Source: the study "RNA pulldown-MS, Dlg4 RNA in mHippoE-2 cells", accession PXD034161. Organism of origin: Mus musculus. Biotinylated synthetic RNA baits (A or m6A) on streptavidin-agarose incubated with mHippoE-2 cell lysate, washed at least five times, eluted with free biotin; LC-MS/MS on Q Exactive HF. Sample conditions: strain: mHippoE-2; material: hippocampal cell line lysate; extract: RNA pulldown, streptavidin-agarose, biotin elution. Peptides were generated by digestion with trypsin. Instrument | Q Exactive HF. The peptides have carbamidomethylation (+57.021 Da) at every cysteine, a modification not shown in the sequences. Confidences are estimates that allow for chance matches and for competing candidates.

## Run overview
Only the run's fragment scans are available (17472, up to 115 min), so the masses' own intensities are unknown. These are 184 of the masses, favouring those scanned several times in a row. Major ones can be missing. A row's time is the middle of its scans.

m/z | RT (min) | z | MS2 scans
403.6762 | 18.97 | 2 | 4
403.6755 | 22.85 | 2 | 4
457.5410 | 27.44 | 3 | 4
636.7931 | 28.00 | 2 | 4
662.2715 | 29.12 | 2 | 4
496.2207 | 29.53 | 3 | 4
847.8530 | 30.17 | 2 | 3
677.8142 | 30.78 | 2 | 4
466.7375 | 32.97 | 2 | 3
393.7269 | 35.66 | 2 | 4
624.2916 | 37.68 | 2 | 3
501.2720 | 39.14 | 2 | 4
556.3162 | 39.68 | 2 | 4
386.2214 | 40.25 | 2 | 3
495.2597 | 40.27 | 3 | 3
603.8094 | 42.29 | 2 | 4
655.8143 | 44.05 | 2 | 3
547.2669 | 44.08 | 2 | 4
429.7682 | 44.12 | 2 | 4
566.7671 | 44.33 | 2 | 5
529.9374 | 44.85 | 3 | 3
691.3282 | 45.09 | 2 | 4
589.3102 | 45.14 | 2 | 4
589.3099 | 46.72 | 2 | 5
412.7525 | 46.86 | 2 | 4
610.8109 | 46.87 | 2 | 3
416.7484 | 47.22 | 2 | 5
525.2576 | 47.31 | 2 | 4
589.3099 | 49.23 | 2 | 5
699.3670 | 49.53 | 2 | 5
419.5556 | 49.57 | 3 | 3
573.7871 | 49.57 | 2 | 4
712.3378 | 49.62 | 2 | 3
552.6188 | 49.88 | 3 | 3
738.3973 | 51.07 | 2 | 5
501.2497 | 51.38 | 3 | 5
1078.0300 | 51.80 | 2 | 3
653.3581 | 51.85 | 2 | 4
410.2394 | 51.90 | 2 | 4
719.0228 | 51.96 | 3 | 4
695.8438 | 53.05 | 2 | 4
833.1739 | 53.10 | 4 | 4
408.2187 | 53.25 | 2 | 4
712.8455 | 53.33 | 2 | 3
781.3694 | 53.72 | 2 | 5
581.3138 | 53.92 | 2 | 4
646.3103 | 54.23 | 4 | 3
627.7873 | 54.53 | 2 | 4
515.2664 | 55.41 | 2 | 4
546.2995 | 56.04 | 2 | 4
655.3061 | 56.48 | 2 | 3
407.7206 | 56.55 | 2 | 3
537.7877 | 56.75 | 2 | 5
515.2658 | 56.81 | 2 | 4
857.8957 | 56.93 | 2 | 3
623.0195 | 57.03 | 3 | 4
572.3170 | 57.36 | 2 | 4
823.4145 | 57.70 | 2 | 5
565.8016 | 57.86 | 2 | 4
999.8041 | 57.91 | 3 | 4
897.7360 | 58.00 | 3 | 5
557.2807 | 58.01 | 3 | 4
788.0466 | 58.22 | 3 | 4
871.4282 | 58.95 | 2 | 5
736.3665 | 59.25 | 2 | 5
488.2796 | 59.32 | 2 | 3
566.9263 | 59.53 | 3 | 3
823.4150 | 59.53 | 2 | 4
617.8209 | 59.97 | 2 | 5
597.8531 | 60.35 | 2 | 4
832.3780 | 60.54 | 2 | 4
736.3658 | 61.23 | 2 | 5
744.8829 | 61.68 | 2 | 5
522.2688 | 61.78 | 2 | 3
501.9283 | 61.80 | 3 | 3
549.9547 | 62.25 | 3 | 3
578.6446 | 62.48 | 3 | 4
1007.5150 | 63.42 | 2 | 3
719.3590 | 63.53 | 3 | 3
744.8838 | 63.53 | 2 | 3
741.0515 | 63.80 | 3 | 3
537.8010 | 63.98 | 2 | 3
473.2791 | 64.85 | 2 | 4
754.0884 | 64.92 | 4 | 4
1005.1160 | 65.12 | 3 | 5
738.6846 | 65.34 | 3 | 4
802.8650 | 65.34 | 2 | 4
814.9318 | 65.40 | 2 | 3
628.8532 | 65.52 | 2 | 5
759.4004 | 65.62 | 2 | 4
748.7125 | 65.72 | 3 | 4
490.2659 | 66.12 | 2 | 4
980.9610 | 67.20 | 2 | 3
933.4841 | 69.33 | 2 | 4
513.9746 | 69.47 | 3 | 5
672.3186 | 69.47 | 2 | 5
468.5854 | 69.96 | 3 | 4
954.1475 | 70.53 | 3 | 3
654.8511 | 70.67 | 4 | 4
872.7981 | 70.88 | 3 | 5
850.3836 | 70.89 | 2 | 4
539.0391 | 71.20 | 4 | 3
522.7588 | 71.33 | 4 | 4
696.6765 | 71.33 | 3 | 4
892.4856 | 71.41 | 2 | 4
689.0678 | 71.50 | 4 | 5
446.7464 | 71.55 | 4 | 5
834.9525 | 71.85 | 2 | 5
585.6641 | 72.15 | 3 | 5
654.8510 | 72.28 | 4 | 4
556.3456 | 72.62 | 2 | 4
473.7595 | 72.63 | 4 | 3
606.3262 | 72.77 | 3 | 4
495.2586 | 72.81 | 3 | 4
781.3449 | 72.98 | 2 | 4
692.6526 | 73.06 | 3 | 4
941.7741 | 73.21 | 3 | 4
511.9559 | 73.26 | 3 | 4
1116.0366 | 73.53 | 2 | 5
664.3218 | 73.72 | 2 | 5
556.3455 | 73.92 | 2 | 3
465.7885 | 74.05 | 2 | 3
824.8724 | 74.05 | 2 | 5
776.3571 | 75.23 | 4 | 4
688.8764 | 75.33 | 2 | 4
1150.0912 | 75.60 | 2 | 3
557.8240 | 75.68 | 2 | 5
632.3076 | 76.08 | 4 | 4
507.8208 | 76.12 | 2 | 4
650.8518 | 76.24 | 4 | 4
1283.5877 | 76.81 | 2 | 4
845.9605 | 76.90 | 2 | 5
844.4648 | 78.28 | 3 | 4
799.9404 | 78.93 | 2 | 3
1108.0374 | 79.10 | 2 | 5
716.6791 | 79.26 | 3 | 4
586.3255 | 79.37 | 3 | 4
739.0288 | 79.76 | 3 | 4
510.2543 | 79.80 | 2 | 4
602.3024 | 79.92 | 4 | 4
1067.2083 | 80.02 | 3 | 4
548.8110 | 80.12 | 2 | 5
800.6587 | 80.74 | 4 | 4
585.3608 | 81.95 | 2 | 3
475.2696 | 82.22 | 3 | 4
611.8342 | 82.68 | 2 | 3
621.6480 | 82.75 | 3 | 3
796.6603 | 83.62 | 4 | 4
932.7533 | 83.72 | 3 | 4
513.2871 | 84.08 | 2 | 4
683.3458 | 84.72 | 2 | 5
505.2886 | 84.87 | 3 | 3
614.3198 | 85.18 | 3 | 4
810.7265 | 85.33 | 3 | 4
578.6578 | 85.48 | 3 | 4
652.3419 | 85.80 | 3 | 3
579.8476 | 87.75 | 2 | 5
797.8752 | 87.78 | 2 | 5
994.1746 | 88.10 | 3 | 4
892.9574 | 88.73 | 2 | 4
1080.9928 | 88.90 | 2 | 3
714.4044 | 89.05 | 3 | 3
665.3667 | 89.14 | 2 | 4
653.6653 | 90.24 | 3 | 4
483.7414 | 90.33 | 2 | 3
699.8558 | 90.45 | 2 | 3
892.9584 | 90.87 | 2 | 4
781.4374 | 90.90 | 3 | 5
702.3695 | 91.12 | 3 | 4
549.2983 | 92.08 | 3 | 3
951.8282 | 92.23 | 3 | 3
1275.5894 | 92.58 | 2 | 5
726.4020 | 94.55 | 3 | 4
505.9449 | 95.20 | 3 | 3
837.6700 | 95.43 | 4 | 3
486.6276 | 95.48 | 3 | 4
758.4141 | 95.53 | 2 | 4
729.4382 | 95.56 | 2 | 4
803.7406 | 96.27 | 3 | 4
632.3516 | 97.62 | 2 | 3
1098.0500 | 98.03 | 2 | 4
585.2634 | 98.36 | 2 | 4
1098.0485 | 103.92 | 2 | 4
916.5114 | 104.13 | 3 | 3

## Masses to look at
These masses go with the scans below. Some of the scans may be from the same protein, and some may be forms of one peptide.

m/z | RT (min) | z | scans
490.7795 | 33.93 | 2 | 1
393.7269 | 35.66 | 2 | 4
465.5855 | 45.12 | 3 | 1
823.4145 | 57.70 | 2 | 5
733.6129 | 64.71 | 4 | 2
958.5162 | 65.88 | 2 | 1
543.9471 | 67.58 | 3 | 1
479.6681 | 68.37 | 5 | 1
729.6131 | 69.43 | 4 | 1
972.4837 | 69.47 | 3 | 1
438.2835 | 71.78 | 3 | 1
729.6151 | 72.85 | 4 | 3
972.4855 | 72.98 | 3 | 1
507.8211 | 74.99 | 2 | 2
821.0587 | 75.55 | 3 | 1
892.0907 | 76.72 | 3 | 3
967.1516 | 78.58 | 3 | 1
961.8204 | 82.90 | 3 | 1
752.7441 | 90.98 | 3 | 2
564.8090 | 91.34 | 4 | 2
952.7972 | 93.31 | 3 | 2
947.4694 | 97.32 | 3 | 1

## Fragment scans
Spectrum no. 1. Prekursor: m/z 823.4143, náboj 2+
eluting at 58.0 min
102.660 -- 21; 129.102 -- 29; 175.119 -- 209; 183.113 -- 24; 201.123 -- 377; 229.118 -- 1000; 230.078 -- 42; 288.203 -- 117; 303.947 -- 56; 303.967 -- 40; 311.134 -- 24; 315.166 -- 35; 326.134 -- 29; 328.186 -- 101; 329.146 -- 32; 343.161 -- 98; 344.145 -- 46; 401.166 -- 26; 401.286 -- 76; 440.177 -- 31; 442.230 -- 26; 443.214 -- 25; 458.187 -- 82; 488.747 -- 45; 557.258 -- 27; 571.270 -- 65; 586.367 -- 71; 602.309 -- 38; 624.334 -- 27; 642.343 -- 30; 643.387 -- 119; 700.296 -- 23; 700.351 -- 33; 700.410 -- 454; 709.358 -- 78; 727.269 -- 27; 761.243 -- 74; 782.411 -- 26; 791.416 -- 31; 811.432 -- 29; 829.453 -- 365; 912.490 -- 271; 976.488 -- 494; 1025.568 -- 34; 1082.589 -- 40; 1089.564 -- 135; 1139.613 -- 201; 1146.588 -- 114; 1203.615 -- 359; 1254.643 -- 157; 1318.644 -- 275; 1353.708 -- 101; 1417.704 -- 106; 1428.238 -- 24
Rank 1: VEVDGGIM[+15.9949]EGGGQILR, 0.99
Ions assigned:
ion	m/z
y1 +R	175.119
y2 +L	288.203
y3 +I	401.286
y5 +GQ	586.367
y6 +G	643.387
y7 +G	700.410
y8 +E	829.453
y9 +M[+15.9949]	976.488
y9²⁺	488.747
y10 +I	1089.564
y11 +G	1146.588
y12 +G	1203.615
y12²⁺	602.309
y13 +D	1318.644
y14 +V	1417.704
y14²⁺	709.358
b2 +VE	229.118
b3 +V	328.186
b4 +D	443.214
b6 +GG	557.258
y9-CH4SO	912.490
y10-CH4SO	1025.568
y11-CH4SO	1082.589
y12-CH4SO	1139.613
y13-CH4SO	1254.643
y14-CH4SO	1353.708
y14-H2O²⁺	700.351
a2	201.123
p-CH4SO²⁺	791.416
internal-DGG	230.078
internal-EVD-H2O	326.134
internal-VDGG	329.146
internal-DGGI	343.161
internal-EVD	344.145
internal-EVDG	401.166

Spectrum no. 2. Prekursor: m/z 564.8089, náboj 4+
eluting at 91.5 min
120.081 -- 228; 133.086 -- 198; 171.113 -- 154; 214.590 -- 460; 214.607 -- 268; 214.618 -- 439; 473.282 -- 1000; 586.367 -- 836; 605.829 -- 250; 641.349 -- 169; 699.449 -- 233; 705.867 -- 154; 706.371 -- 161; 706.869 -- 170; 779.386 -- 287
Rank 1: RGVNADKVGIEAAEM[+15.9949]LLANLR, 0.90
Ions assigned:
ion	m/z
y4	473.282
y5 +L	586.367
y6 +L	699.449
b12²⁺	605.829
b13²⁺ +A	641.349
b14²⁺ +E	705.867
b15²⁺ +M[+15.9949]	779.386
internal-GI	171.113
b14²⁺+i	706.371
b14²⁺+2i	706.869

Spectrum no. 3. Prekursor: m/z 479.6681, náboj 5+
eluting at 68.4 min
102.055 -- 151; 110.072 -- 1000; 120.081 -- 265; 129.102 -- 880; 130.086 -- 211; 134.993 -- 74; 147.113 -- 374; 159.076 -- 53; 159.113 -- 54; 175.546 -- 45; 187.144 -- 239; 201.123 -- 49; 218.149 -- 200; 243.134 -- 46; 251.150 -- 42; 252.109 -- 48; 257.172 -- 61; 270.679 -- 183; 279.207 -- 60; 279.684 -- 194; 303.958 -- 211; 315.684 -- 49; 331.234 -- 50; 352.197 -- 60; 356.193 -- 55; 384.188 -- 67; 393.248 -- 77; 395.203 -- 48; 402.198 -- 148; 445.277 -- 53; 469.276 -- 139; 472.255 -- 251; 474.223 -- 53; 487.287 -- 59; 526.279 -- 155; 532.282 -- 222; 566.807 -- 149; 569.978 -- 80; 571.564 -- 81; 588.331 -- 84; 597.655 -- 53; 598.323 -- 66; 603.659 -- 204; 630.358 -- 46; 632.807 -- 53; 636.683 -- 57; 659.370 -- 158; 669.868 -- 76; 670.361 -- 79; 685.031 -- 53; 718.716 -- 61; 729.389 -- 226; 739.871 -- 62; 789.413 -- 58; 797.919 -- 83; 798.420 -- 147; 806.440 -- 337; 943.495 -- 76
Rank 1: IKTGSVTLHTQTAIHFAEQLAK, 0.99
Ions assigned:
ion	m/z
y1 +K	147.113
y2 +A	218.149
y3 +L	331.234
y5 +EQ	588.331
y6 +A	659.370
y7 +F	806.440
y8 +H	943.495
y8²⁺	472.255
y13²⁺	729.389
y14²⁺ +H	797.919
y14³⁺	532.282
y15³⁺ +L	569.978
y16³⁺ +T	603.659
y17³⁺ +V	636.683
b5	487.287
b9²⁺	469.276
b13²⁺	669.868
y1-H2O	129.102
y1-NH3	130.086
y2-NH3	201.123
y7-NH3	789.413
internal-TG	159.076
internal-LH	251.150
internal-TLH	352.197
internal-TQTA	402.198
imm. E	102.055
imm. H	110.072
imm. F	120.081
y14²⁺+i	798.420

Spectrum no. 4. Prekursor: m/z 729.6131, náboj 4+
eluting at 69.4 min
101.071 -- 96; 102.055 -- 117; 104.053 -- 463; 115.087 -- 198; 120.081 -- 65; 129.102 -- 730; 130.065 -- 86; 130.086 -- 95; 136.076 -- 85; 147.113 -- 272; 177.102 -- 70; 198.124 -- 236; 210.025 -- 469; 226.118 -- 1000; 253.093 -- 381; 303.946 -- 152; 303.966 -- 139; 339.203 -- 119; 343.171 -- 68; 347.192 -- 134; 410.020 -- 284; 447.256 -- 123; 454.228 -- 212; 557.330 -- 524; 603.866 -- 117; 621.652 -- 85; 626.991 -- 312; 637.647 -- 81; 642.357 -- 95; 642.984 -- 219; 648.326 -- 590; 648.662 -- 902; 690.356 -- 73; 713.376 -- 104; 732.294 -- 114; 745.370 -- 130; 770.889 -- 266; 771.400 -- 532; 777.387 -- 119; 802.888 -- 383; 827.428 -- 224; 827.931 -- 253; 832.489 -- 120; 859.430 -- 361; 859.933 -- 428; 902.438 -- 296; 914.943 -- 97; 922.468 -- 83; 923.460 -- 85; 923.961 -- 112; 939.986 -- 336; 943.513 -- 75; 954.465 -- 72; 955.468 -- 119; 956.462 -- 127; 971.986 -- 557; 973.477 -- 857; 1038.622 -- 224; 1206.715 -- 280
Rank 1: LKGGTNAEMAPQIDYTM[+15.9949]M[+15.9949]VFKPIAEK, 0.90
Ions assigned:
ion	m/z
y1 +K	147.113
y3 +AE	347.192
y5 +PI	557.330
y7 +FK	832.489
y12²⁺	745.370
y13²⁺ +D	802.888
y14²⁺ +I	859.430
y15²⁺ +Q	923.460
y16²⁺ +P	971.986
y16³⁺	648.326
b7	642.357
b8 +E	771.400
b9 +M	902.438
b10 +A	973.477
y1-H2O	129.102
y1-NH3	130.086
y12-CH4SO²⁺	713.376
y13-CH4SO²⁺	770.889
y14-CH4SO²⁺	827.428
y15-NH3²⁺	914.943
y16-CH4SO²⁺	939.986
b4-NH3	339.203
b10-H2O	955.468
internal-PQ-CO	198.124
internal-PQ	226.118
internal-PQID	454.228
imm. Q	101.071
imm. E	102.055
imm. M	104.053
imm. F	120.081
imm. Y	136.076
y16³⁺+i	648.662
y14-CH4SO²⁺+i	827.931
y14²⁺+i	859.933
y15²⁺+i	923.961

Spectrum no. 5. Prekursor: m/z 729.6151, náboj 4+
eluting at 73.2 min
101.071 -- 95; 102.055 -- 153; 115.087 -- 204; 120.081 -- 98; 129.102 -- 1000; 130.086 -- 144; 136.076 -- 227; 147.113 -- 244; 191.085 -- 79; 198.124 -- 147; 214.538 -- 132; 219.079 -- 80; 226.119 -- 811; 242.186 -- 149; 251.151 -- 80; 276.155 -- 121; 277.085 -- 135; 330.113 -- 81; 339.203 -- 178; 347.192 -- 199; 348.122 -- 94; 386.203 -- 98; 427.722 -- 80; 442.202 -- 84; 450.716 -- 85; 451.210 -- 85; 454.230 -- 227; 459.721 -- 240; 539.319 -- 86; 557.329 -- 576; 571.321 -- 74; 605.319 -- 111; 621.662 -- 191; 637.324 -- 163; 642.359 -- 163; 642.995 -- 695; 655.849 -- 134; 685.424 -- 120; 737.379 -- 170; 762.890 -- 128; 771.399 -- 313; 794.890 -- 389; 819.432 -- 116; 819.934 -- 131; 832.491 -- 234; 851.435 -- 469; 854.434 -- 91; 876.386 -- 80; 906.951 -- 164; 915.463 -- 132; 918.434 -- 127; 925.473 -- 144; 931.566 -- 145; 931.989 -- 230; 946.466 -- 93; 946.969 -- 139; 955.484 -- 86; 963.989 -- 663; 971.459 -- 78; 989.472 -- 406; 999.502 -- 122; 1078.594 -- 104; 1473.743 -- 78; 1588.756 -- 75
Same precursor as scan 4, but 4 min later. A modification may sit on another residue here, which would move the fragments between the two sites. Recurring here: that scan's b7, b8, y1, y3, y5 and y7.
Rank 1: LKGGTNAEM[+15.9949]APQIDYTMM[+15.9949]VFKPIAEK, 0.90; alternatively LKGGTNAEM[+15.9949]APQIDYTM[+15.9949]MVFKPIAEK, 0.05
Ions assigned for the leading candidate:
ion	m/z
y1 +K	147.113
y2 +E	276.155
y3 +A	347.192
y5 +PI	557.329
y6 +K	685.424
y7 +F	832.491
y8 +V	931.566
y9 +M[+15.9949]	1078.594
y10²⁺ +M	605.319
y11²⁺ +T	655.849
y12 +Y	1473.743
y12²⁺	737.379
y13²⁺ +D	794.890
y14²⁺ +I	851.435
y15²⁺ +Q	915.463
y16²⁺ +P	963.989
y16³⁺	642.995
y17²⁺ +A	999.502
b2 +LK	242.186
b6	571.321
b7 +A	642.359
b8 +E	771.399
b8²⁺	386.203
b9 +M[+15.9949]	918.434
b9²⁺	459.721
b10 +A	989.472
y1-H2O	129.102
y1-NH3	130.086
y5-H2O	539.319
y13-CH4SO²⁺	762.890
y14-CH4SO²⁺	819.432
y15-NH3²⁺	906.951
y16-CH4SO²⁺	931.989
b4-NH3	339.203
b9-CH4SO	854.434
b9-H2O²⁺	450.716
b9-NH3²⁺	451.210
b10-CH4SO	925.473
b10-H2O	971.459
internal-M[+15.9949]A-CO	191.085
internal-PQ-CO	198.124
internal-M[+15.9949]A	219.079
internal-PQ	226.119
internal-EM[+15.9949]	277.085
internal-AEM[+15.9949]-H2O	330.113
internal-AEM[+15.9949]	348.122
internal-PQID	454.230
imm. Q	101.071
imm. E	102.055
imm. F	120.081
imm. Y	136.076
y14-CH4SO²⁺+i	819.934

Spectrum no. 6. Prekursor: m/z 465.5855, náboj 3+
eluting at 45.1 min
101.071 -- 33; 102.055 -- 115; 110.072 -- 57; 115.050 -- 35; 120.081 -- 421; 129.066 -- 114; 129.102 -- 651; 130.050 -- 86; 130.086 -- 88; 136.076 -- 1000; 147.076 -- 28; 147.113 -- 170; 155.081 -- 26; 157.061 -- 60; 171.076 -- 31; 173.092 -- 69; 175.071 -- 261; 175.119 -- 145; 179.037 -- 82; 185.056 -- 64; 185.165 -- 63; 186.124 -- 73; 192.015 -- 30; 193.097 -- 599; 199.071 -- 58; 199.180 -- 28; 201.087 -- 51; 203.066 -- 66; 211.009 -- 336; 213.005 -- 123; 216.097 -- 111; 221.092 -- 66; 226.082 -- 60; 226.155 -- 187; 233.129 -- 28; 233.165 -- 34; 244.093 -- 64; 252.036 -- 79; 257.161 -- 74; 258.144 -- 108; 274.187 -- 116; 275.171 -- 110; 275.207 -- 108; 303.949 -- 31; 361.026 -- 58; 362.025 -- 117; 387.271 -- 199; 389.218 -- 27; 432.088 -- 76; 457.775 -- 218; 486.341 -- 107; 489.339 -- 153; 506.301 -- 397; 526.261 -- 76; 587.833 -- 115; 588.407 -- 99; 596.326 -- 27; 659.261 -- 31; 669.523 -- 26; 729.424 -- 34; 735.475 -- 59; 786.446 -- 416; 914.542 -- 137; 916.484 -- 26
Rank 1: GYYPKGGGEVIVR, 0.99
Ions assigned:
ion	m/z
y1 +R	175.119
y2 +V	274.187
y3 +I	387.271
y4 +V	486.341
y7 +GGE	729.424
y8 +G	786.446
y9 +K	914.542
y9²⁺	457.775
y10²⁺ +P	506.301
y11²⁺ +Y	587.833
b2 +GY	221.092
y2-NH3	257.161
a2	193.097
internal-GG	115.050
internal-KG	186.124
internal-GGE-H2O	226.082
internal-PK	226.155
internal-GGE	244.093
internal-YPK	389.218
internal-PKGGGE	526.261
imm. E	102.055
imm. Y	136.076
Probably mixed in: TNAENEFVTIKK (3+, m/z 465.25): y1 147.113, b2 216.097, y2 275.207, y4 489.339, y5 588.407, b6 659.261, y6 735.475

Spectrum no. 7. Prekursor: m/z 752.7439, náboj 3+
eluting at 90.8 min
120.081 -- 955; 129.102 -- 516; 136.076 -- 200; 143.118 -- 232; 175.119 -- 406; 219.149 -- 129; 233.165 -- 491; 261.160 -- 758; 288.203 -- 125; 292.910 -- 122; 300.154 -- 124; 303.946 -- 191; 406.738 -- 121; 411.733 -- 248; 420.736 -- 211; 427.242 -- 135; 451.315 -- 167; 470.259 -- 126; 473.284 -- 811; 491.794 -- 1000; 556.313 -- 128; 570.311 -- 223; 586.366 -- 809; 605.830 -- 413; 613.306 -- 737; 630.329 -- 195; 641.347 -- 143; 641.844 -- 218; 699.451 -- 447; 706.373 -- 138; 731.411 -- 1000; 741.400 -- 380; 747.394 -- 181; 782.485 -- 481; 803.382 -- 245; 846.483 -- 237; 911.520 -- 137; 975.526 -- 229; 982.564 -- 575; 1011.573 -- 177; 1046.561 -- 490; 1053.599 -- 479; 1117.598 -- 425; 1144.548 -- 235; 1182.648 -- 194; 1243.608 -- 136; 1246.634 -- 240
Same neutral mass as scan 2, in a different charge state. Shared peaks include that scan's b12²⁺, b13²⁺, y4, y5 and y6.
Rank 1: RGVNADKVGIEAAEM[+15.9949]LLANLR, 0.99
Ions assigned:
ion	m/z
y1 +R	175.119
y2 +L	288.203
y4 +AN	473.284
y5 +L	586.366
y6 +L	699.451
y7 +M[+15.9949]	846.483
y8 +E	975.526
y9 +A	1046.561
y10 +A	1117.598
y11 +E	1246.634
b4	427.242
b6 +AD	613.306
b7 +K	741.400
b8²⁺ +V	420.736
b11²⁺ +GIE	570.311
b12²⁺ +A	605.830
b13²⁺ +A	641.347
y7-CH4SO	782.485
y9-CH4SO	982.564
y10-CH4SO	1053.599
y11-CH4SO	1182.648
b8-H2O²⁺	411.733
p-CH4SO³⁺	731.411
internal-GIE	300.154
b13²⁺+i	641.844

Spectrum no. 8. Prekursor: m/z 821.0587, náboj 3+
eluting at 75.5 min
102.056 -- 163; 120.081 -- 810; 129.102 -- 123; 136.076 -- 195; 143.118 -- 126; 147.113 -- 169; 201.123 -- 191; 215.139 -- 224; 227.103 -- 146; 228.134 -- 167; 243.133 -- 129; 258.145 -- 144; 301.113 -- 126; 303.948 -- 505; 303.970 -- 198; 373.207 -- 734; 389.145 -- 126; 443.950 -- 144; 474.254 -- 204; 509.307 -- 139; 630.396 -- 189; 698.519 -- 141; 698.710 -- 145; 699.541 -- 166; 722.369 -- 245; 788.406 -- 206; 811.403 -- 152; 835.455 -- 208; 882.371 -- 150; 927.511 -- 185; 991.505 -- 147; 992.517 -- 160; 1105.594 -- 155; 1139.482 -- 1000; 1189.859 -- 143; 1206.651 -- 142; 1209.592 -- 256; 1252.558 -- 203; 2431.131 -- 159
Rank 1: DLCGGHLEGAEIGSTEITFTPEK, 0.90
Ions assigned:
ion	m/z
y1 +K	147.113
y3 +PE	373.207
y4 +T	474.254
y6 +TF	722.369
y7 +I	835.455
y11	1209.592
b3 +DLC	389.145
b8	882.371
b11 +GAE	1139.482
b12 +I	1252.558
y1-H2O	129.102
y2-H2O	258.145
a2	201.123
internal-IT	215.139
internal-PE	227.103
internal-LE	243.133
imm. E	102.056
imm. F	120.081

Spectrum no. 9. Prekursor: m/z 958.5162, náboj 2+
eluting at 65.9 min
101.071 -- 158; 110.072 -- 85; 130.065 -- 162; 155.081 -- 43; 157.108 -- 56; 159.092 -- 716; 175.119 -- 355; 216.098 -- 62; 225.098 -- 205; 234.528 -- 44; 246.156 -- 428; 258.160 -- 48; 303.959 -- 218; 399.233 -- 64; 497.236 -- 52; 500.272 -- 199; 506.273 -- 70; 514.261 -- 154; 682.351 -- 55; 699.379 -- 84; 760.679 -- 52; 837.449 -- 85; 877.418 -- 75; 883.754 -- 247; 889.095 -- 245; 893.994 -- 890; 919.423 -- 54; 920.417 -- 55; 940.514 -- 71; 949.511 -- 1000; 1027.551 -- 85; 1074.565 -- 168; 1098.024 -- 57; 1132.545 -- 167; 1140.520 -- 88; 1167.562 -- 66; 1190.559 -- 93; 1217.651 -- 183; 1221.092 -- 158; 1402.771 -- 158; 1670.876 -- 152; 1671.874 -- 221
Rank 1: EIRDLYVSIQPVQEAR, 0.99
Ions assigned:
ion	m/z
y1 +R	175.119
y2 +A	246.156
y6	699.379
y8 +IQ	940.514
y9 +S	1027.551
y12 +LYV	1402.771
y14²⁺ +RD	837.449
y15²⁺ +I	893.994
b3 +EIR	399.233
b4 +D	514.261
b10	1217.651
b14	1670.876
y1-H2O	157.108
y6-NH3	682.351
b4-NH3	497.236
p-H2O²⁺	949.511
imm. Q	101.071
b14+i	1671.874

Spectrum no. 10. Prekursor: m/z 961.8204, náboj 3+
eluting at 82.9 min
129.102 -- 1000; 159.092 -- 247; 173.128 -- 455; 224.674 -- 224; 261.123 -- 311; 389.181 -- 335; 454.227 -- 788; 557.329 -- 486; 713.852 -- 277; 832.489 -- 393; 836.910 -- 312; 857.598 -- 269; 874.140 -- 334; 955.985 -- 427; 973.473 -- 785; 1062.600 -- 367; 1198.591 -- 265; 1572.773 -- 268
Relative to scan 4, the neutral mass is about 31.98 Da lighter. Recurring here: that scan's b10, y5 and y7. Moved by the same mass, divided by the ion's charge: scan 4's y16²⁺ to 955.985.
Rank 1: LKGGTNAEMAPQIDYTMMVFKPIAEK, 0.90
Ions assigned:
ion	m/z
y5	557.329
y7 +FK	832.489
y9 +MV	1062.600
y13	1572.773
y16²⁺ +PQI	955.985
b10	973.473
b12 +PQ	1198.591
b14²⁺ +ID	713.852
y1-H2O	129.102
internal-PQID	454.227

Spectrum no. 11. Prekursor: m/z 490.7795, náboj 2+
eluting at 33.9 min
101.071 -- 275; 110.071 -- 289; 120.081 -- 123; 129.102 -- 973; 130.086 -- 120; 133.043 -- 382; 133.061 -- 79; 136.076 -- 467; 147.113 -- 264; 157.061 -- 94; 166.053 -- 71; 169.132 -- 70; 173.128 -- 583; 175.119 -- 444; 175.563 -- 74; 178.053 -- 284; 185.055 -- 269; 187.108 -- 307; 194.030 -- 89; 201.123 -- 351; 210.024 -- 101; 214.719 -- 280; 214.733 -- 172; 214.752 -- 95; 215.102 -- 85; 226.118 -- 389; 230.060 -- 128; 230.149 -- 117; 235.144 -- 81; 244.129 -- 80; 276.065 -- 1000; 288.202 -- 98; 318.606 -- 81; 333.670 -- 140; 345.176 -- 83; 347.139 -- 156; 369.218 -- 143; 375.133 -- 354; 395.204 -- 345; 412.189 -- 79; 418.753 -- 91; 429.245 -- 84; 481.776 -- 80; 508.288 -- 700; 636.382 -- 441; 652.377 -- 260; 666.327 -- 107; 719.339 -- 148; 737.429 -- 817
Rank 1: GSVTKIYGR, 0.99
Ions assigned:
ion	m/z
y1 +R	175.119
y3 +YG	395.204
y4 +I	508.288
y5 +K	636.382
y6 +T	737.429
y6²⁺	369.218
y7²⁺ +V	418.753
b3 +GSV	244.129
b4 +T	345.176
b3-H2O	226.118
p-H2O²⁺	481.776
imm. Y	136.076

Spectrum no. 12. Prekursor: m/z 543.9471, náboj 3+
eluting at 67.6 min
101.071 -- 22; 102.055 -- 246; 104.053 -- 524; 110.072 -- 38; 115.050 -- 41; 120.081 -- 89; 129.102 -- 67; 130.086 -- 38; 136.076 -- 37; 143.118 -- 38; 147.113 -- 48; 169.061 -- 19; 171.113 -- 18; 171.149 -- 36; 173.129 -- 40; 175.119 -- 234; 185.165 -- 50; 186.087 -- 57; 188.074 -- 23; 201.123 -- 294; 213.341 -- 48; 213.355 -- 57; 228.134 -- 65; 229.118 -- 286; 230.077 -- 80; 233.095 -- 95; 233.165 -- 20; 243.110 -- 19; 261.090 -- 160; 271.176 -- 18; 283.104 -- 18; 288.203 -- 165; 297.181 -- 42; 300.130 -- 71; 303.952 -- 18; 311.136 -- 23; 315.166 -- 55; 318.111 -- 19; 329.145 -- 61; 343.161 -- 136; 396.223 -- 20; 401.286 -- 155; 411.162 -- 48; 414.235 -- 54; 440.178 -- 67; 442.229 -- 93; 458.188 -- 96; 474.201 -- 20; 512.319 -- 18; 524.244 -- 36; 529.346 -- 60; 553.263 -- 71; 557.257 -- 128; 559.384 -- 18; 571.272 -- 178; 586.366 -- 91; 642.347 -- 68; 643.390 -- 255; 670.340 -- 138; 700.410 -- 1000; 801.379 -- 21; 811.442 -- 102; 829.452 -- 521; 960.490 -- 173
Against scan 1, this peptide measures about 15.99 Da lighter. Recurring here: scan 1's b6, y1, y2, y3, y5, y6, y7 and y8. Moved by the same mass: scan 1's y9 to 960.490.
Rank 1: VEVDGGIMEGGGQILR, 0.99
Ions assigned:
ion	m/z
y1 +R	175.119
y2 +L	288.203
y3 +I	401.286
y4 +Q	529.346
y5 +G	586.366
y6 +G	643.390
y7 +G	700.410
y8 +E	829.452
y9 +M	960.490
b2 +VE	229.118
b6	557.257
b7 +I	670.340
b8 +M	801.379
y2-NH3	271.176
y4-NH3	512.319
y8-H2O	811.442
a2	201.123
a7	642.347
internal-GG	115.050
internal-GI-CO	143.118
internal-GI	171.113
internal-GQ	186.087
internal-GGI	228.134
internal-DGG	230.077
internal-ME-CO	233.095
internal-GGQ	243.110
internal-ME	261.090
internal-GGGQ	300.130
internal-MEG	318.111
internal-VDGG	329.145
internal-DGGI	343.161
imm. Q	101.071
imm. E	102.055
imm. M	104.053

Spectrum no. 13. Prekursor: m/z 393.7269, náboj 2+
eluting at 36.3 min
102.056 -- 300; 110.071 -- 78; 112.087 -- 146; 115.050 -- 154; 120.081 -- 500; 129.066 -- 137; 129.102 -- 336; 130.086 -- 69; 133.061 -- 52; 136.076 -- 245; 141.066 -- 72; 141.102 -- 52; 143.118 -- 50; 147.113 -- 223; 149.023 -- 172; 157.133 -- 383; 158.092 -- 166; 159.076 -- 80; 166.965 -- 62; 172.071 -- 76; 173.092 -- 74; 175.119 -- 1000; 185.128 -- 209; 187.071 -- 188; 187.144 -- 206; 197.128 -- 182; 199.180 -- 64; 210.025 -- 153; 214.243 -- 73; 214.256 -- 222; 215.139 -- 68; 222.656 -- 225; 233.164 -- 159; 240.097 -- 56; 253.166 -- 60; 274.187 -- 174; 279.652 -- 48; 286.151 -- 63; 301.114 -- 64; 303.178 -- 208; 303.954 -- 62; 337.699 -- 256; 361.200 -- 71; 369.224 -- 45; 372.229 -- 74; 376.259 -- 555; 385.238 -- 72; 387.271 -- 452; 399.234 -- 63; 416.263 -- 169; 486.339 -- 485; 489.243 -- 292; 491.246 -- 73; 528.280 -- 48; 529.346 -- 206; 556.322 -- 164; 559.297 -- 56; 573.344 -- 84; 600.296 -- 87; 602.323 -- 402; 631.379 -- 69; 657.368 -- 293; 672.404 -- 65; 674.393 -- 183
Relative to scan 6, this peptide measures about 608.30 Da lighter. The peaks in common include scan 6's y1, y2, y3 and y4.
Rank 1: GGGEVIVR, 0.99
Ions assigned:
ion	m/z
y1 +R	175.119
y2 +V	274.187
y3 +I	387.271
y4 +V	486.339
y6 +GE	672.404
b2 +GG	115.050
b3 +G	172.071
b4 +E	301.114
y1-NH3	158.092
imm. E	102.056
imm. R-NH3	112.087

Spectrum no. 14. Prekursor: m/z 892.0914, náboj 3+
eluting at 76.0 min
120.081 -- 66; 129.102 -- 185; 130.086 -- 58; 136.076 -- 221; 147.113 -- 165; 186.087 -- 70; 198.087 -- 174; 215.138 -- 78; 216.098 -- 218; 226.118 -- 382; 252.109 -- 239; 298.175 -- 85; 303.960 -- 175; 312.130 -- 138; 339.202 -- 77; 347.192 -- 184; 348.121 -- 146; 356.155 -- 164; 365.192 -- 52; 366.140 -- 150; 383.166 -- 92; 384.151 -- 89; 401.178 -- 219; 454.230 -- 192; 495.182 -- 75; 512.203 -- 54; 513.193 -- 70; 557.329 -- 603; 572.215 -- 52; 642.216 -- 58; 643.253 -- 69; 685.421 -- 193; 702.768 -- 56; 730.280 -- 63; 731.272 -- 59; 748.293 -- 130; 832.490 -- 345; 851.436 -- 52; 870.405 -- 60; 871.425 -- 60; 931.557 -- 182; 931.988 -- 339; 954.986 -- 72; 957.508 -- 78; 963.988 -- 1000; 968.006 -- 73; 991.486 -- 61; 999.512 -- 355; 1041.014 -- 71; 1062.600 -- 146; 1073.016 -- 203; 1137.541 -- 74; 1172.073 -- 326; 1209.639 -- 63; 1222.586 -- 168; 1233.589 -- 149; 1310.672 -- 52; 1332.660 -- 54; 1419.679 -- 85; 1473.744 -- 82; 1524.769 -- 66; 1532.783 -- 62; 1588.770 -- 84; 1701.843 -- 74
Relative to scan 4, the neutral mass is about 241.17 Da lighter. Recurring here: that scan's y1, y3, y5 and y7. Shifted by that mass: scan 4's b7 to 401.178 (b5 here).
Rank 1: GGTNAEM[+15.9949]APQIDYTM[+15.9949]MVFKPIAEK, 0.95
Ions assigned:
ion	m/z
y1 +K	147.113
y3 +AE	347.192
y5 +PI	557.329
y6 +K	685.421
y7 +F	832.490
y8 +V	931.557
y9 +M	1062.600
y10 +M[+15.9949]	1209.639
y11 +T	1310.672
y12 +Y	1473.744
y13 +D	1588.770
y14 +I	1701.843
y14²⁺	851.436
y16²⁺ +PQ	963.988
y17²⁺ +A	999.512
y18²⁺ +M[+15.9949]	1073.016
y19²⁺ +E	1137.541
b3 +GGT	216.098
b5 +NA	401.178
b8 +EM[+15.9949]A	748.293
y1-H2O	129.102
y1-NH3	130.086
y13-CH4SO	1524.769
y16-CH4SO²⁺	931.988
y16-H2O²⁺	954.986
b3-H2O	198.087
b4-H2O	312.130
b5-H2O	383.166
b5-NH3	384.151
b6-H2O	512.203
b6-NH3	513.193
b8-H2O	730.280
b8-NH3	731.272
internal-NA	186.087
internal-PQ	226.118
internal-PQI	339.202
internal-AEM[+15.9949]	348.121
internal-PQID	454.230
imm. F	120.081
imm. Y	136.076

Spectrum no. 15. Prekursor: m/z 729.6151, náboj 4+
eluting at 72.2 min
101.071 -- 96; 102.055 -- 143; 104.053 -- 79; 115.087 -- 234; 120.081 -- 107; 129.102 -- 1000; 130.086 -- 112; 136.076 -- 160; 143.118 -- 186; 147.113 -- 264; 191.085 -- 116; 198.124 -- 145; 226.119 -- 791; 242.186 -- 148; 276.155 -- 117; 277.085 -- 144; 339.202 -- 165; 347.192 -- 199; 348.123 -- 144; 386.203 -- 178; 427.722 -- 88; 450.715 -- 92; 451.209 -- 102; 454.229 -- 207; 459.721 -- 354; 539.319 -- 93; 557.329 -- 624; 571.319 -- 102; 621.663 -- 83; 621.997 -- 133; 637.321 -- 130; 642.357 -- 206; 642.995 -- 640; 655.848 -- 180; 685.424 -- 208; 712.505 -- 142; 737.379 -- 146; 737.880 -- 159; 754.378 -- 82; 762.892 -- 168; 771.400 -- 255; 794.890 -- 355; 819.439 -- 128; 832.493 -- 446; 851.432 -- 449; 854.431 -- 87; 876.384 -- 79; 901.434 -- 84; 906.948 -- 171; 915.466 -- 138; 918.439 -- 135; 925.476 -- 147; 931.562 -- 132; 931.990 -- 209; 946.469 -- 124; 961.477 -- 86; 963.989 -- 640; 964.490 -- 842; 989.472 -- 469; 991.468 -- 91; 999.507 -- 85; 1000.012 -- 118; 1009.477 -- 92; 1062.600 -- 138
The same precursor as scan 5. A modification may sit on another residue here, which would move the fragments between the two sites. The peaks in common include that scan's y11²⁺, y12²⁺, y13²⁺, y14²⁺, y15²⁺, y16²⁺, y16³⁺ and y17²⁺.
Rank 1: LKGGTNAEM[+15.9949]APQIDYTM[+15.9949]MVFKPIAEK, 0.95
Ions assigned:
ion	m/z
y1 +K	147.113
y2 +E	276.155
y3 +A	347.192
y5 +PI	557.329
y6 +K	685.424
y7 +F	832.493
y8 +V	931.562
y9 +M	1062.600
y11²⁺ +TM[+15.9949]	655.848
y12²⁺ +Y	737.379
y13²⁺ +D	794.890
y14²⁺ +I	851.432
y15²⁺ +Q	915.466
y16²⁺ +P	963.989
y16³⁺	642.995
y17²⁺ +A	999.507
b2 +LK	242.186
b6	571.319
b7 +A	642.357
b8 +E	771.400
b8²⁺	386.203
b9 +M[+15.9949]	918.439
b9²⁺	459.721
b10 +A	989.472
y1-H2O	129.102
y1-NH3	130.086
y5-H2O	539.319
y13-CH4SO²⁺	762.892
y14-CH4SO²⁺	819.439
y15-NH3²⁺	906.948
y16-CH4SO²⁺	931.990
b4-NH3	339.202
b8-NH3	754.378
b9-CH4SO	854.431
b9-H2O²⁺	450.715
b9-NH3²⁺	451.209
b10-CH4SO	925.476
a10	961.477
internal-PQ-CO	198.124
internal-PQ	226.119
internal-EM[+15.9949]	277.085
internal-AEM[+15.9949]	348.123
internal-PQID	454.229
imm. Q	101.071
imm. E	102.055
imm. M	104.053
imm. F	120.081
imm. Y	136.076
y12²⁺+i	737.880
y16²⁺+i	964.490
y17²⁺+i	1000.012

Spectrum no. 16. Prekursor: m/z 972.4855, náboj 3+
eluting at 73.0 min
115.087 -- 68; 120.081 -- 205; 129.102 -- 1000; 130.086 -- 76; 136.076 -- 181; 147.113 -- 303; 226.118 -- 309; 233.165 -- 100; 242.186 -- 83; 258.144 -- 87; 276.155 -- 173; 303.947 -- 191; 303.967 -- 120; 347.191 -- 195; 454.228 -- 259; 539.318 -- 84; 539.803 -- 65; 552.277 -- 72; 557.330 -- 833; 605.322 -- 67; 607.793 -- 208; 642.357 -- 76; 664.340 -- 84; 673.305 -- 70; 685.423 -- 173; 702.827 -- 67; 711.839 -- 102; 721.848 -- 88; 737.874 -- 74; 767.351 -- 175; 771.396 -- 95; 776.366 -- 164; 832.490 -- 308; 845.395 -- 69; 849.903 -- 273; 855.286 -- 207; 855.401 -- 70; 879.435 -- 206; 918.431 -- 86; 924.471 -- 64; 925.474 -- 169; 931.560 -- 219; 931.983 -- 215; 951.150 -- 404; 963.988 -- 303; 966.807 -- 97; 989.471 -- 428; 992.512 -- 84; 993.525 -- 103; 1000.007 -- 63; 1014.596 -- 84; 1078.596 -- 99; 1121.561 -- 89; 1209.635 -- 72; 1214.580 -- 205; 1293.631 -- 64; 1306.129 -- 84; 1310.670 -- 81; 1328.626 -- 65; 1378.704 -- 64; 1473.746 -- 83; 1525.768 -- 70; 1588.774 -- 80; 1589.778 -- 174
The same neutral mass as scan 5, at another charge and at about the same time. Shared peaks include scan 5's y5, y6, y7, y8, y9, y10²⁺, y12 and y16²⁺.
Rank 1: LKGGTNAEM[+15.9949]APQIDYTMM[+15.9949]VFKPIAEK, 0.98
Ions assigned:
ion	m/z
y1 +K	147.113
y2 +E	276.155
y3 +A	347.191
y5 +PI	557.330
y6 +K	685.423
y7 +F	832.490
y8 +V	931.560
y9 +M[+15.9949]	1078.596
y9²⁺	539.803
y10 +M	1209.635
y10²⁺	605.322
y11 +T	1310.670
y12 +Y	1473.746
y13 +D	1588.774
y16²⁺ +PQI	963.988
b2 +LK	242.186
b7	642.357
b8 +E	771.396
b9 +M[+15.9949]	918.431
b10 +A	989.471
b12 +PQ	1214.580
b12²⁺	607.793
b13²⁺ +I	664.340
b14²⁺ +D	721.848
y1-H2O	129.102
y1-NH3	130.086
y2-H2O	258.144
y5-H2O	539.318
y9-CH4SO	1014.596
y16-CH4SO²⁺	931.983
y24-H2O²⁺	1328.626
b10-CH4SO	925.474
b16-NH3²⁺	845.395
p-CH4SO³⁺	951.150
p-NH3³⁺	966.807
internal-PQ	226.118
internal-PQID	454.228
imm. F	120.081
imm. Y	136.076

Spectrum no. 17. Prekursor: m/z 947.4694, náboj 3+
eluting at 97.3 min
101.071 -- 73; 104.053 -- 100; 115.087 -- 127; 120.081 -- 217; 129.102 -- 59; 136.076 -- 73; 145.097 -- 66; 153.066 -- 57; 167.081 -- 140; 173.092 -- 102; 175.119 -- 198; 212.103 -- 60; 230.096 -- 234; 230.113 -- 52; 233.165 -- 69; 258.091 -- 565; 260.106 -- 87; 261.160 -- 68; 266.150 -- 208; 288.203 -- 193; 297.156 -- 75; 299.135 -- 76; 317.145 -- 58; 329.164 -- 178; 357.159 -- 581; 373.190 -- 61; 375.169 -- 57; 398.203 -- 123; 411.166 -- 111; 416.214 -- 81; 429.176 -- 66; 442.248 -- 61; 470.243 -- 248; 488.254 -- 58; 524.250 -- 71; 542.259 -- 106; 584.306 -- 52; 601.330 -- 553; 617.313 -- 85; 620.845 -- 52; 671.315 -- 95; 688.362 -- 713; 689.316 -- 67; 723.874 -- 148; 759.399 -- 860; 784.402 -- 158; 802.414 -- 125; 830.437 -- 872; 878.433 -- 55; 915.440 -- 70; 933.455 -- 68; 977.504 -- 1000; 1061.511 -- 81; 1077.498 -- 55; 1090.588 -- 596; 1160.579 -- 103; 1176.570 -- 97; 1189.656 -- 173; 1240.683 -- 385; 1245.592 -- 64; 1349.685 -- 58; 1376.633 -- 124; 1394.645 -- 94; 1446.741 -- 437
Rank 1: TAGSVCLLMQVSM[+15.9949]PCVLFAASPSELR, 0.95
Ions assigned:
ion	m/z
y1 +R	175.119
y2 +L	288.203
y5 +PSE	601.330
y6 +S	688.362
y7 +A	759.399
y8 +A	830.437
y9 +F	977.504
y10 +L	1090.588
y11 +V	1189.656
y12 +C	1349.685
y13 +P	1446.741
y13²⁺	723.874
b2 +TA	173.092
b3 +G	230.113
b4 +S	317.145
b5 +V	416.214
b8 +CLL	802.414
b9 +M	933.455
b10 +Q	1061.511
b11 +V	1160.579
b13 +SM[+15.9949]	1394.645
y5-NH3	584.306
b3-H2O	212.103
b4-H2O	299.135
b5-H2O	398.203
b7-H2O	671.315
b8-H2O	784.402
b9-H2O	915.440
b13-H2O	1376.633
a2	145.097
internal-PC-CO	230.096
internal-LF-CO	233.165
internal-PC	258.091
internal-VC	260.106
internal-LF	261.160
internal-PCV	357.159
internal-VCL	373.190
internal-PCVL	470.243
internal-PCVLF	617.313
imm. Q	101.071
imm. M	104.053
imm. F	120.081

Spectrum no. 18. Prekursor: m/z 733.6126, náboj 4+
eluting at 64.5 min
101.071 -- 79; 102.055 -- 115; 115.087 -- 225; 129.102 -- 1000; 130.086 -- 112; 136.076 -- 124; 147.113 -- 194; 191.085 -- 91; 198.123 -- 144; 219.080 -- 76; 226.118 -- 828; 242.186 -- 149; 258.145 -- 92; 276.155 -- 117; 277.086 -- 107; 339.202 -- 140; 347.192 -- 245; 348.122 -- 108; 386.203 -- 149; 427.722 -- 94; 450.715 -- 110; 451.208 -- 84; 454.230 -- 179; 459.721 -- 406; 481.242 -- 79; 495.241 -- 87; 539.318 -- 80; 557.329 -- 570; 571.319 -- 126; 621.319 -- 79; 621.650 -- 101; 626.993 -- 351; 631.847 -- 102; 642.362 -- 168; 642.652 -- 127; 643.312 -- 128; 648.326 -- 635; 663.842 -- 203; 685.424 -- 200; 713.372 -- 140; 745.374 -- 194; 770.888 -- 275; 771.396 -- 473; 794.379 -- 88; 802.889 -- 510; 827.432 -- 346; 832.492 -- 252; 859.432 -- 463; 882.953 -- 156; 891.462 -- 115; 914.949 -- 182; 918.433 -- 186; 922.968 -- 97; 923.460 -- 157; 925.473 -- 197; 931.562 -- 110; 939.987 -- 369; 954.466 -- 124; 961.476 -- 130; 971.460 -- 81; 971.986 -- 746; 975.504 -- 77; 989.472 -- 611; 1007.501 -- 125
Rank 1: LKGGTNAEM[+15.9949]APQIDYTMM[+31.9898]VFKPIAEK, 0.45; alternatively LKGGTNAEM[+15.9949]APQIDYTM[+31.9898]MVFKPIAEK, 0.45
Ions assigned for the leading candidate:
ion	m/z
y1 +K	147.113
y2 +E	276.155
y3 +A	347.192
y5 +PI	557.329
y6 +K	685.424
y7 +F	832.492
y8 +V	931.562
y11²⁺ +TMM[+31.9898]	663.842
y12²⁺ +Y	745.374
y13²⁺ +D	802.889
y14²⁺ +I	859.432
y15²⁺ +Q	923.460
y16²⁺ +P	971.986
y16³⁺	648.326
y17²⁺ +A	1007.501
b2 +LK	242.186
b6	571.319
b7 +A	642.362
b8 +E	771.396
b8²⁺	386.203
b9 +M[+15.9949]	918.433
b9²⁺	459.721
b10 +A	989.472
b10²⁺	495.241
y1-H2O	129.102
y1-NH3	130.086
y2-H2O	258.145
y5-H2O	539.318
y15-NH3²⁺	914.949
b4-NH3	339.202
b9-H2O²⁺	450.715
b9-NH3²⁺	451.208
b10-CH4SO	925.473
b10-H2O	971.460
b15-H2O²⁺	794.379
a10	961.476
internal-M[+15.9949]A-CO	191.085
internal-PQ-CO	198.123
internal-M[+15.9949]A	219.080
internal-PQ	226.118
internal-EM[+15.9949]	277.086
internal-AEM[+15.9949]	348.122
internal-PQID	454.230
imm. Q	101.071
imm. E	102.055
imm. Y	136.076

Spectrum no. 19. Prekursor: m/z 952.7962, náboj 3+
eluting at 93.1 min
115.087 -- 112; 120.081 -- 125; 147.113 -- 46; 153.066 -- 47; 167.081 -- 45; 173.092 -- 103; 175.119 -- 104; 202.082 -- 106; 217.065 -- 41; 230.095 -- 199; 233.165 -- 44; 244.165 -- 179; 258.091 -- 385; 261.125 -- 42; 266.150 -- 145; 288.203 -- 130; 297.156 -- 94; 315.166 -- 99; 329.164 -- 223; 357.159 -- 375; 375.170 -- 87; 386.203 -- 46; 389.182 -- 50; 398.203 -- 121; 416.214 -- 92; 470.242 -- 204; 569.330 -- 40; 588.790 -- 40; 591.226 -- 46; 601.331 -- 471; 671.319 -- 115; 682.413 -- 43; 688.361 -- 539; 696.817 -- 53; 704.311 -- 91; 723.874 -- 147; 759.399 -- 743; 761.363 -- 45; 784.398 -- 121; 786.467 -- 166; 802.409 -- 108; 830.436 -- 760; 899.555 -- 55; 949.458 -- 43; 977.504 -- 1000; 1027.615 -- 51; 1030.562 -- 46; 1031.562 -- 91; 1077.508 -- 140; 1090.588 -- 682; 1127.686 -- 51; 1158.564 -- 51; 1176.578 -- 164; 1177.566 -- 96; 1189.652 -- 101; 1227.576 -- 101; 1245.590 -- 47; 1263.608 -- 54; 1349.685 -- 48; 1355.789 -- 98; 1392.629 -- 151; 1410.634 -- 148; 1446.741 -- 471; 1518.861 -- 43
Relative to scan 17, the neutral mass is about 15.98 Da heavier. The peaks in common include scan 17's y7, y8, y9, y10, y11, y12, y13 and y13²⁺. Moved by the same mass: that scan's b10 to 1077.508, b11 to 1176.578, b13 to 1410.634.
Rank 1: TAGSVCLLM[+15.9949]QVSM[+15.9949]PCVLFAASPSELR, 0.99
Ions assigned:
ion	m/z
y1 +R	175.119
y2 +L	288.203
y5 +PSE	601.331
y6 +S	688.361
y7 +A	759.399
y8 +A	830.436
y9 +F	977.504
y10 +L	1090.588
y11 +V	1189.652
y12 +C	1349.685
y13 +P	1446.741
y13²⁺	723.874
b2 +TA	173.092
b5 +GSV	416.214
b8 +CLL	802.409
b10 +M[+15.9949]Q	1077.508
b11 +V	1176.578
b12 +S	1263.608
b13 +M[+15.9949]	1410.634
b5-H2O	398.203
b7-H2O	671.319
b8-H2O	784.398
b11-H2O	1158.564
b12-H2O	1245.590
b13-H2O	1392.629
internal-PC-CO	230.095
internal-PC	258.091
internal-LM[+15.9949]	261.125
internal-QVS-H2O	297.156
internal-QVS	315.166
internal-PCV	357.159
internal-M[+15.9949]QV	375.170
internal-LM[+15.9949]Q	389.182
internal-PCVL	470.242
imm. F	120.081

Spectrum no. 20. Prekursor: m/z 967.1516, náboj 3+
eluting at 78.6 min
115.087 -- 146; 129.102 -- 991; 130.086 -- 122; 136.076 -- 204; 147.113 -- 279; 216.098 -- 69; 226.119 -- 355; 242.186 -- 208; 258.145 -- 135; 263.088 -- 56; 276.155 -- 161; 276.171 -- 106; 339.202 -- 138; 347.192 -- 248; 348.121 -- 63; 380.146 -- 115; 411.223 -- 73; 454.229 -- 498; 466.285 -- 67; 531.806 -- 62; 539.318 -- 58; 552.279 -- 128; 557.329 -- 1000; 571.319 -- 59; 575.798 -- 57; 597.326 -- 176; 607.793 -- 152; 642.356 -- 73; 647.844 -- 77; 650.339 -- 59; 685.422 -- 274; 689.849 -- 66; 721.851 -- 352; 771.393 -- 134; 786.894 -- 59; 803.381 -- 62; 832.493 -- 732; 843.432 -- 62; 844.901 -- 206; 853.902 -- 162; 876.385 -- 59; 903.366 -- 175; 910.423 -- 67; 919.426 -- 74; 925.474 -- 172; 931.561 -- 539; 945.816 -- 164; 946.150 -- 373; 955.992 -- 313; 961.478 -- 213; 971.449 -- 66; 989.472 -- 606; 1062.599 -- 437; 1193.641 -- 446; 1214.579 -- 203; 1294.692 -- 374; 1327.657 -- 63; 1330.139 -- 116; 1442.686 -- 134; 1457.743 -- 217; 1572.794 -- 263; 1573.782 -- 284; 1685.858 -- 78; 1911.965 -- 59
Compared with scan 4, this peptide measures about 15.99 Da lighter. The peaks in common include that scan's b7, b8, y1, y3, y5 and y7.
Rank 1: LKGGTNAEM[+15.9949]APQIDYTMMVFKPIAEK, 0.99
Ions assigned:
ion	m/z
y1 +K	147.113
y2 +E	276.155
y3 +A	347.192
y5 +PI	557.329
y6 +K	685.422
y7 +F	832.493
y8 +V	931.561
y8²⁺	466.285
y9 +M	1062.599
y9²⁺	531.806
y10 +M	1193.641
y10²⁺	597.326
y11 +T	1294.692
y11²⁺	647.844
y12 +Y	1457.743
y13 +D	1572.794
y13²⁺	786.894
y14 +I	1685.858
y14²⁺	843.432
y16²⁺ +PQ	955.992
b2 +LK	242.186
b6	571.319
b7 +A	642.356
b8 +E	771.393
b10 +M[+15.9949]A	989.472
b12 +PQ	1214.579
b12²⁺	607.793
b13 +I	1327.657
b14 +D	1442.686
b14²⁺	721.851
b15²⁺ +Y	803.381
b16²⁺ +T	853.902
b17²⁺ +M	919.426
y1-H2O	129.102
y1-NH3	130.086
y2-H2O	258.145
y5-H2O	539.318
b4-NH3	339.202
b10-CH4SO	925.474
b16-H2O²⁺	844.901
b17-H2O²⁺	910.423
p-CH4SO³⁺	945.816
p-NH3³⁺	961.478
internal-TN	216.098
internal-PQ	226.119
internal-MM	263.088
internal-FK	276.171
internal-AEM[+15.9949]	348.121
internal-DYT	380.146
internal-PIAE	411.223
internal-PQID	454.229
imm. Y	136.076
p-CH4SO³⁺+i	946.150

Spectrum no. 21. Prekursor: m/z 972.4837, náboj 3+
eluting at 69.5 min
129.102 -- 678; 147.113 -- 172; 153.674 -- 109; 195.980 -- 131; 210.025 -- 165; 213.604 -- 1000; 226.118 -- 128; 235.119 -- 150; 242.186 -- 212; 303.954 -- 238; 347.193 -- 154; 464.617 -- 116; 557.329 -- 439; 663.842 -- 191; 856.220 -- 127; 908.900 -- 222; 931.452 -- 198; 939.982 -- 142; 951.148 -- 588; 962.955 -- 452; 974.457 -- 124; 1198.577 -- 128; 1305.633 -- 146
Rank 1: LKGGTNAEMAPQIDYTM[+15.9949]M[+15.9949]VFKPIAEK, 0.40; alternatively LKGGTNAEM[+15.9949]APQIDYTMM[+15.9949]VFKPIAEK, 0.10; alternatively LKGGTNAEM[+15.9949]APQIDYTM[+15.9949]MVFKPIAEK, 0.10
Ions assigned for the leading candidate:
ion	m/z
y1 +K	147.113
y3 +AE	347.193
y5 +PI	557.329
y11²⁺	663.842
b2 +LK	242.186
b12	1198.577
y1-H2O	129.102
p-CH4SO³⁺	951.148

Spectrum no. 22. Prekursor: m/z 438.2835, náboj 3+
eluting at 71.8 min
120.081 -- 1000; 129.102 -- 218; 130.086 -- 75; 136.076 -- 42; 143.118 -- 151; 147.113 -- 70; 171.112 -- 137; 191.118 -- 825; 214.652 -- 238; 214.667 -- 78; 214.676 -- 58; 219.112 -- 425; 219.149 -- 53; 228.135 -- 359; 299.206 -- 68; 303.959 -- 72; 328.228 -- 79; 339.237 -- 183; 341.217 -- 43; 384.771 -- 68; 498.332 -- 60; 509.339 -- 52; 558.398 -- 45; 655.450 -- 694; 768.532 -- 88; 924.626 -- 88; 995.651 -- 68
Rank 1: AFVAGVLPLKVAK, 0.99
Ions assigned:
ion	m/z
y1 +K	147.113
y5	558.398
y6 +P	655.450
y6²⁺	328.228
y7 +L	768.532
y7²⁺	384.771
y9 +GV	924.626
y10 +A	995.651
y10²⁺	498.332
b2 +AF	219.112
y1-H2O	129.102
y1-NH3	130.086
y3-H2O	299.206
a2	191.118
internal-VA-CO	143.118
internal-VA	171.112
internal-VAG	228.135
internal-PLK	339.237
internal-AGVL	341.217
imm. F	120.081

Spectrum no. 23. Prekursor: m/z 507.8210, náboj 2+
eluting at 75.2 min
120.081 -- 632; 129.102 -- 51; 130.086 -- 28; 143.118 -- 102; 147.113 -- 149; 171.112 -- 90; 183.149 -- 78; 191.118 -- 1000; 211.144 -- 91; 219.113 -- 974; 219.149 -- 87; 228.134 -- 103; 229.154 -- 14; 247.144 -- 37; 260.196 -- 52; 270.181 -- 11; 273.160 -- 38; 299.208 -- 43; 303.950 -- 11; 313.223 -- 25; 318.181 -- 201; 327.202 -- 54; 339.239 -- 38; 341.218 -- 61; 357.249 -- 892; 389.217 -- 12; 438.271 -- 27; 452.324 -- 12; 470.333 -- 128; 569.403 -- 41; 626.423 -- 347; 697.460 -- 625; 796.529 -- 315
Relative to scan 22, this peptide measures about 298.20 Da lighter. The peaks in common include that scan's b2 and y1. Shifted by that mass: that scan's y5 to 260.196 (y2 here), y6 to 357.249 (y3 here), y7 to 470.333 (y4 here), y9 to 626.423 (y6 here), y10 to 697.460 (y7 here).
Rank 1: AFVAGVLPLK, 0.99
Ions assigned:
ion	m/z
y1 +K	147.113
y2 +L	260.196
y3 +P	357.249
y4 +L	470.333
y5 +V	569.403
y6 +G	626.423
y7 +A	697.460
y8 +V	796.529
b2 +AF	219.113
b3 +V	318.181
b4 +A	389.217
y1-H2O	129.102
y1-NH3	130.086
y3-H2O	339.239
y4-H2O	452.324
a2	191.118
internal-VA-CO	143.118
internal-VA	171.112
internal-LP-CO	183.149
internal-LP	211.144
internal-FV-CO	219.149
internal-VAG	228.134
internal-FV	247.144
internal-GVL	270.181
internal-VAGV	327.202
internal-AGVL	341.218
imm. F	120.081

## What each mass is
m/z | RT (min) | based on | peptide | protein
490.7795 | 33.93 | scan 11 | GSVTKIYGR | RtcA
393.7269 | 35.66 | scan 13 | GGGEVIVR | RtcA
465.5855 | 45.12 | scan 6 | GYYPKGGGEVIVR | RtcA
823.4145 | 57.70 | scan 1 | VEVDGGIM[+15.9949]EGGGQILR | RtcA
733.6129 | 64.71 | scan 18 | LKGGTNAEM[+15.9949]APQIDYTMM[+31.9898]VFKPIAEK (site uncertain) | RtcA
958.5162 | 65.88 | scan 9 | EIRDLYVSIQPVQEAR | RtcA
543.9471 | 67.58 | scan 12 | VEVDGGIMEGGGQILR | RtcA
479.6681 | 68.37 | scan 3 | IKTGSVTLHTQTAIHFAEQLAK | RtcA
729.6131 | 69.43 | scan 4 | LKGGTNAEMAPQIDYTM[+15.9949]M[+15.9949]VFKPIAEK | RtcA
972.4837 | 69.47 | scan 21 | LKGGTNAEMAPQIDYTM[+15.9949]M[+15.9949]VFKPIAEK (only a guess) | RtcA, if the peptide is right
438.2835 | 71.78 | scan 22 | AFVAGVLPLKVAK | RtcA
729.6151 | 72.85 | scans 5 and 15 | LKGGTNAEM[+15.9949]APQIDYTM[+15.9949]MVFKPIAEK | RtcA
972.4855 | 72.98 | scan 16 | LKGGTNAEM[+15.9949]APQIDYTMM[+15.9949]VFKPIAEK | RtcA
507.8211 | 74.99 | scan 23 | AFVAGVLPLK | RtcA
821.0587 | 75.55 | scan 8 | DLCGGHLEGAEIGSTEITFTPEK | RtcA
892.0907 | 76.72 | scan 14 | GGTNAEM[+15.9949]APQIDYTM[+15.9949]MVFKPIAEK | RtcA
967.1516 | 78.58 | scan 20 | LKGGTNAEM[+15.9949]APQIDYTMMVFKPIAEK | RtcA
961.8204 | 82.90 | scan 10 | LKGGTNAEMAPQIDYTMMVFKPIAEK | RtcA
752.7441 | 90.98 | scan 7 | RGVNADKVGIEAAEM[+15.9949]LLANLR | RtcA
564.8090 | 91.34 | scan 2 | RGVNADKVGIEAAEM[+15.9949]LLANLR | RtcA
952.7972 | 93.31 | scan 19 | TAGSVCLLM[+15.9949]QVSM[+15.9949]PCVLFAASPSELR | RtcA
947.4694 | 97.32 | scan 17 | TAGSVCLLMQVSM[+15.9949]PCVLFAASPSELR | RtcA

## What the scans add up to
- Scans 1, 2, 3, 4, 5, 6, 7, 8, 9, 10, 11, 12, 13, 14, 15, 16, 17, 18, 19, 20, 22 and 23: 13 peptides of RNA 3'-terminal phosphate cyclase (RtcA, Q9D7H3). These scans cover residues 6-21, 61-83, 95-146, 159-171, 187-208, 221-236, 266-286 and 312-333 of its 366 residues. Scan 21 may belong here too.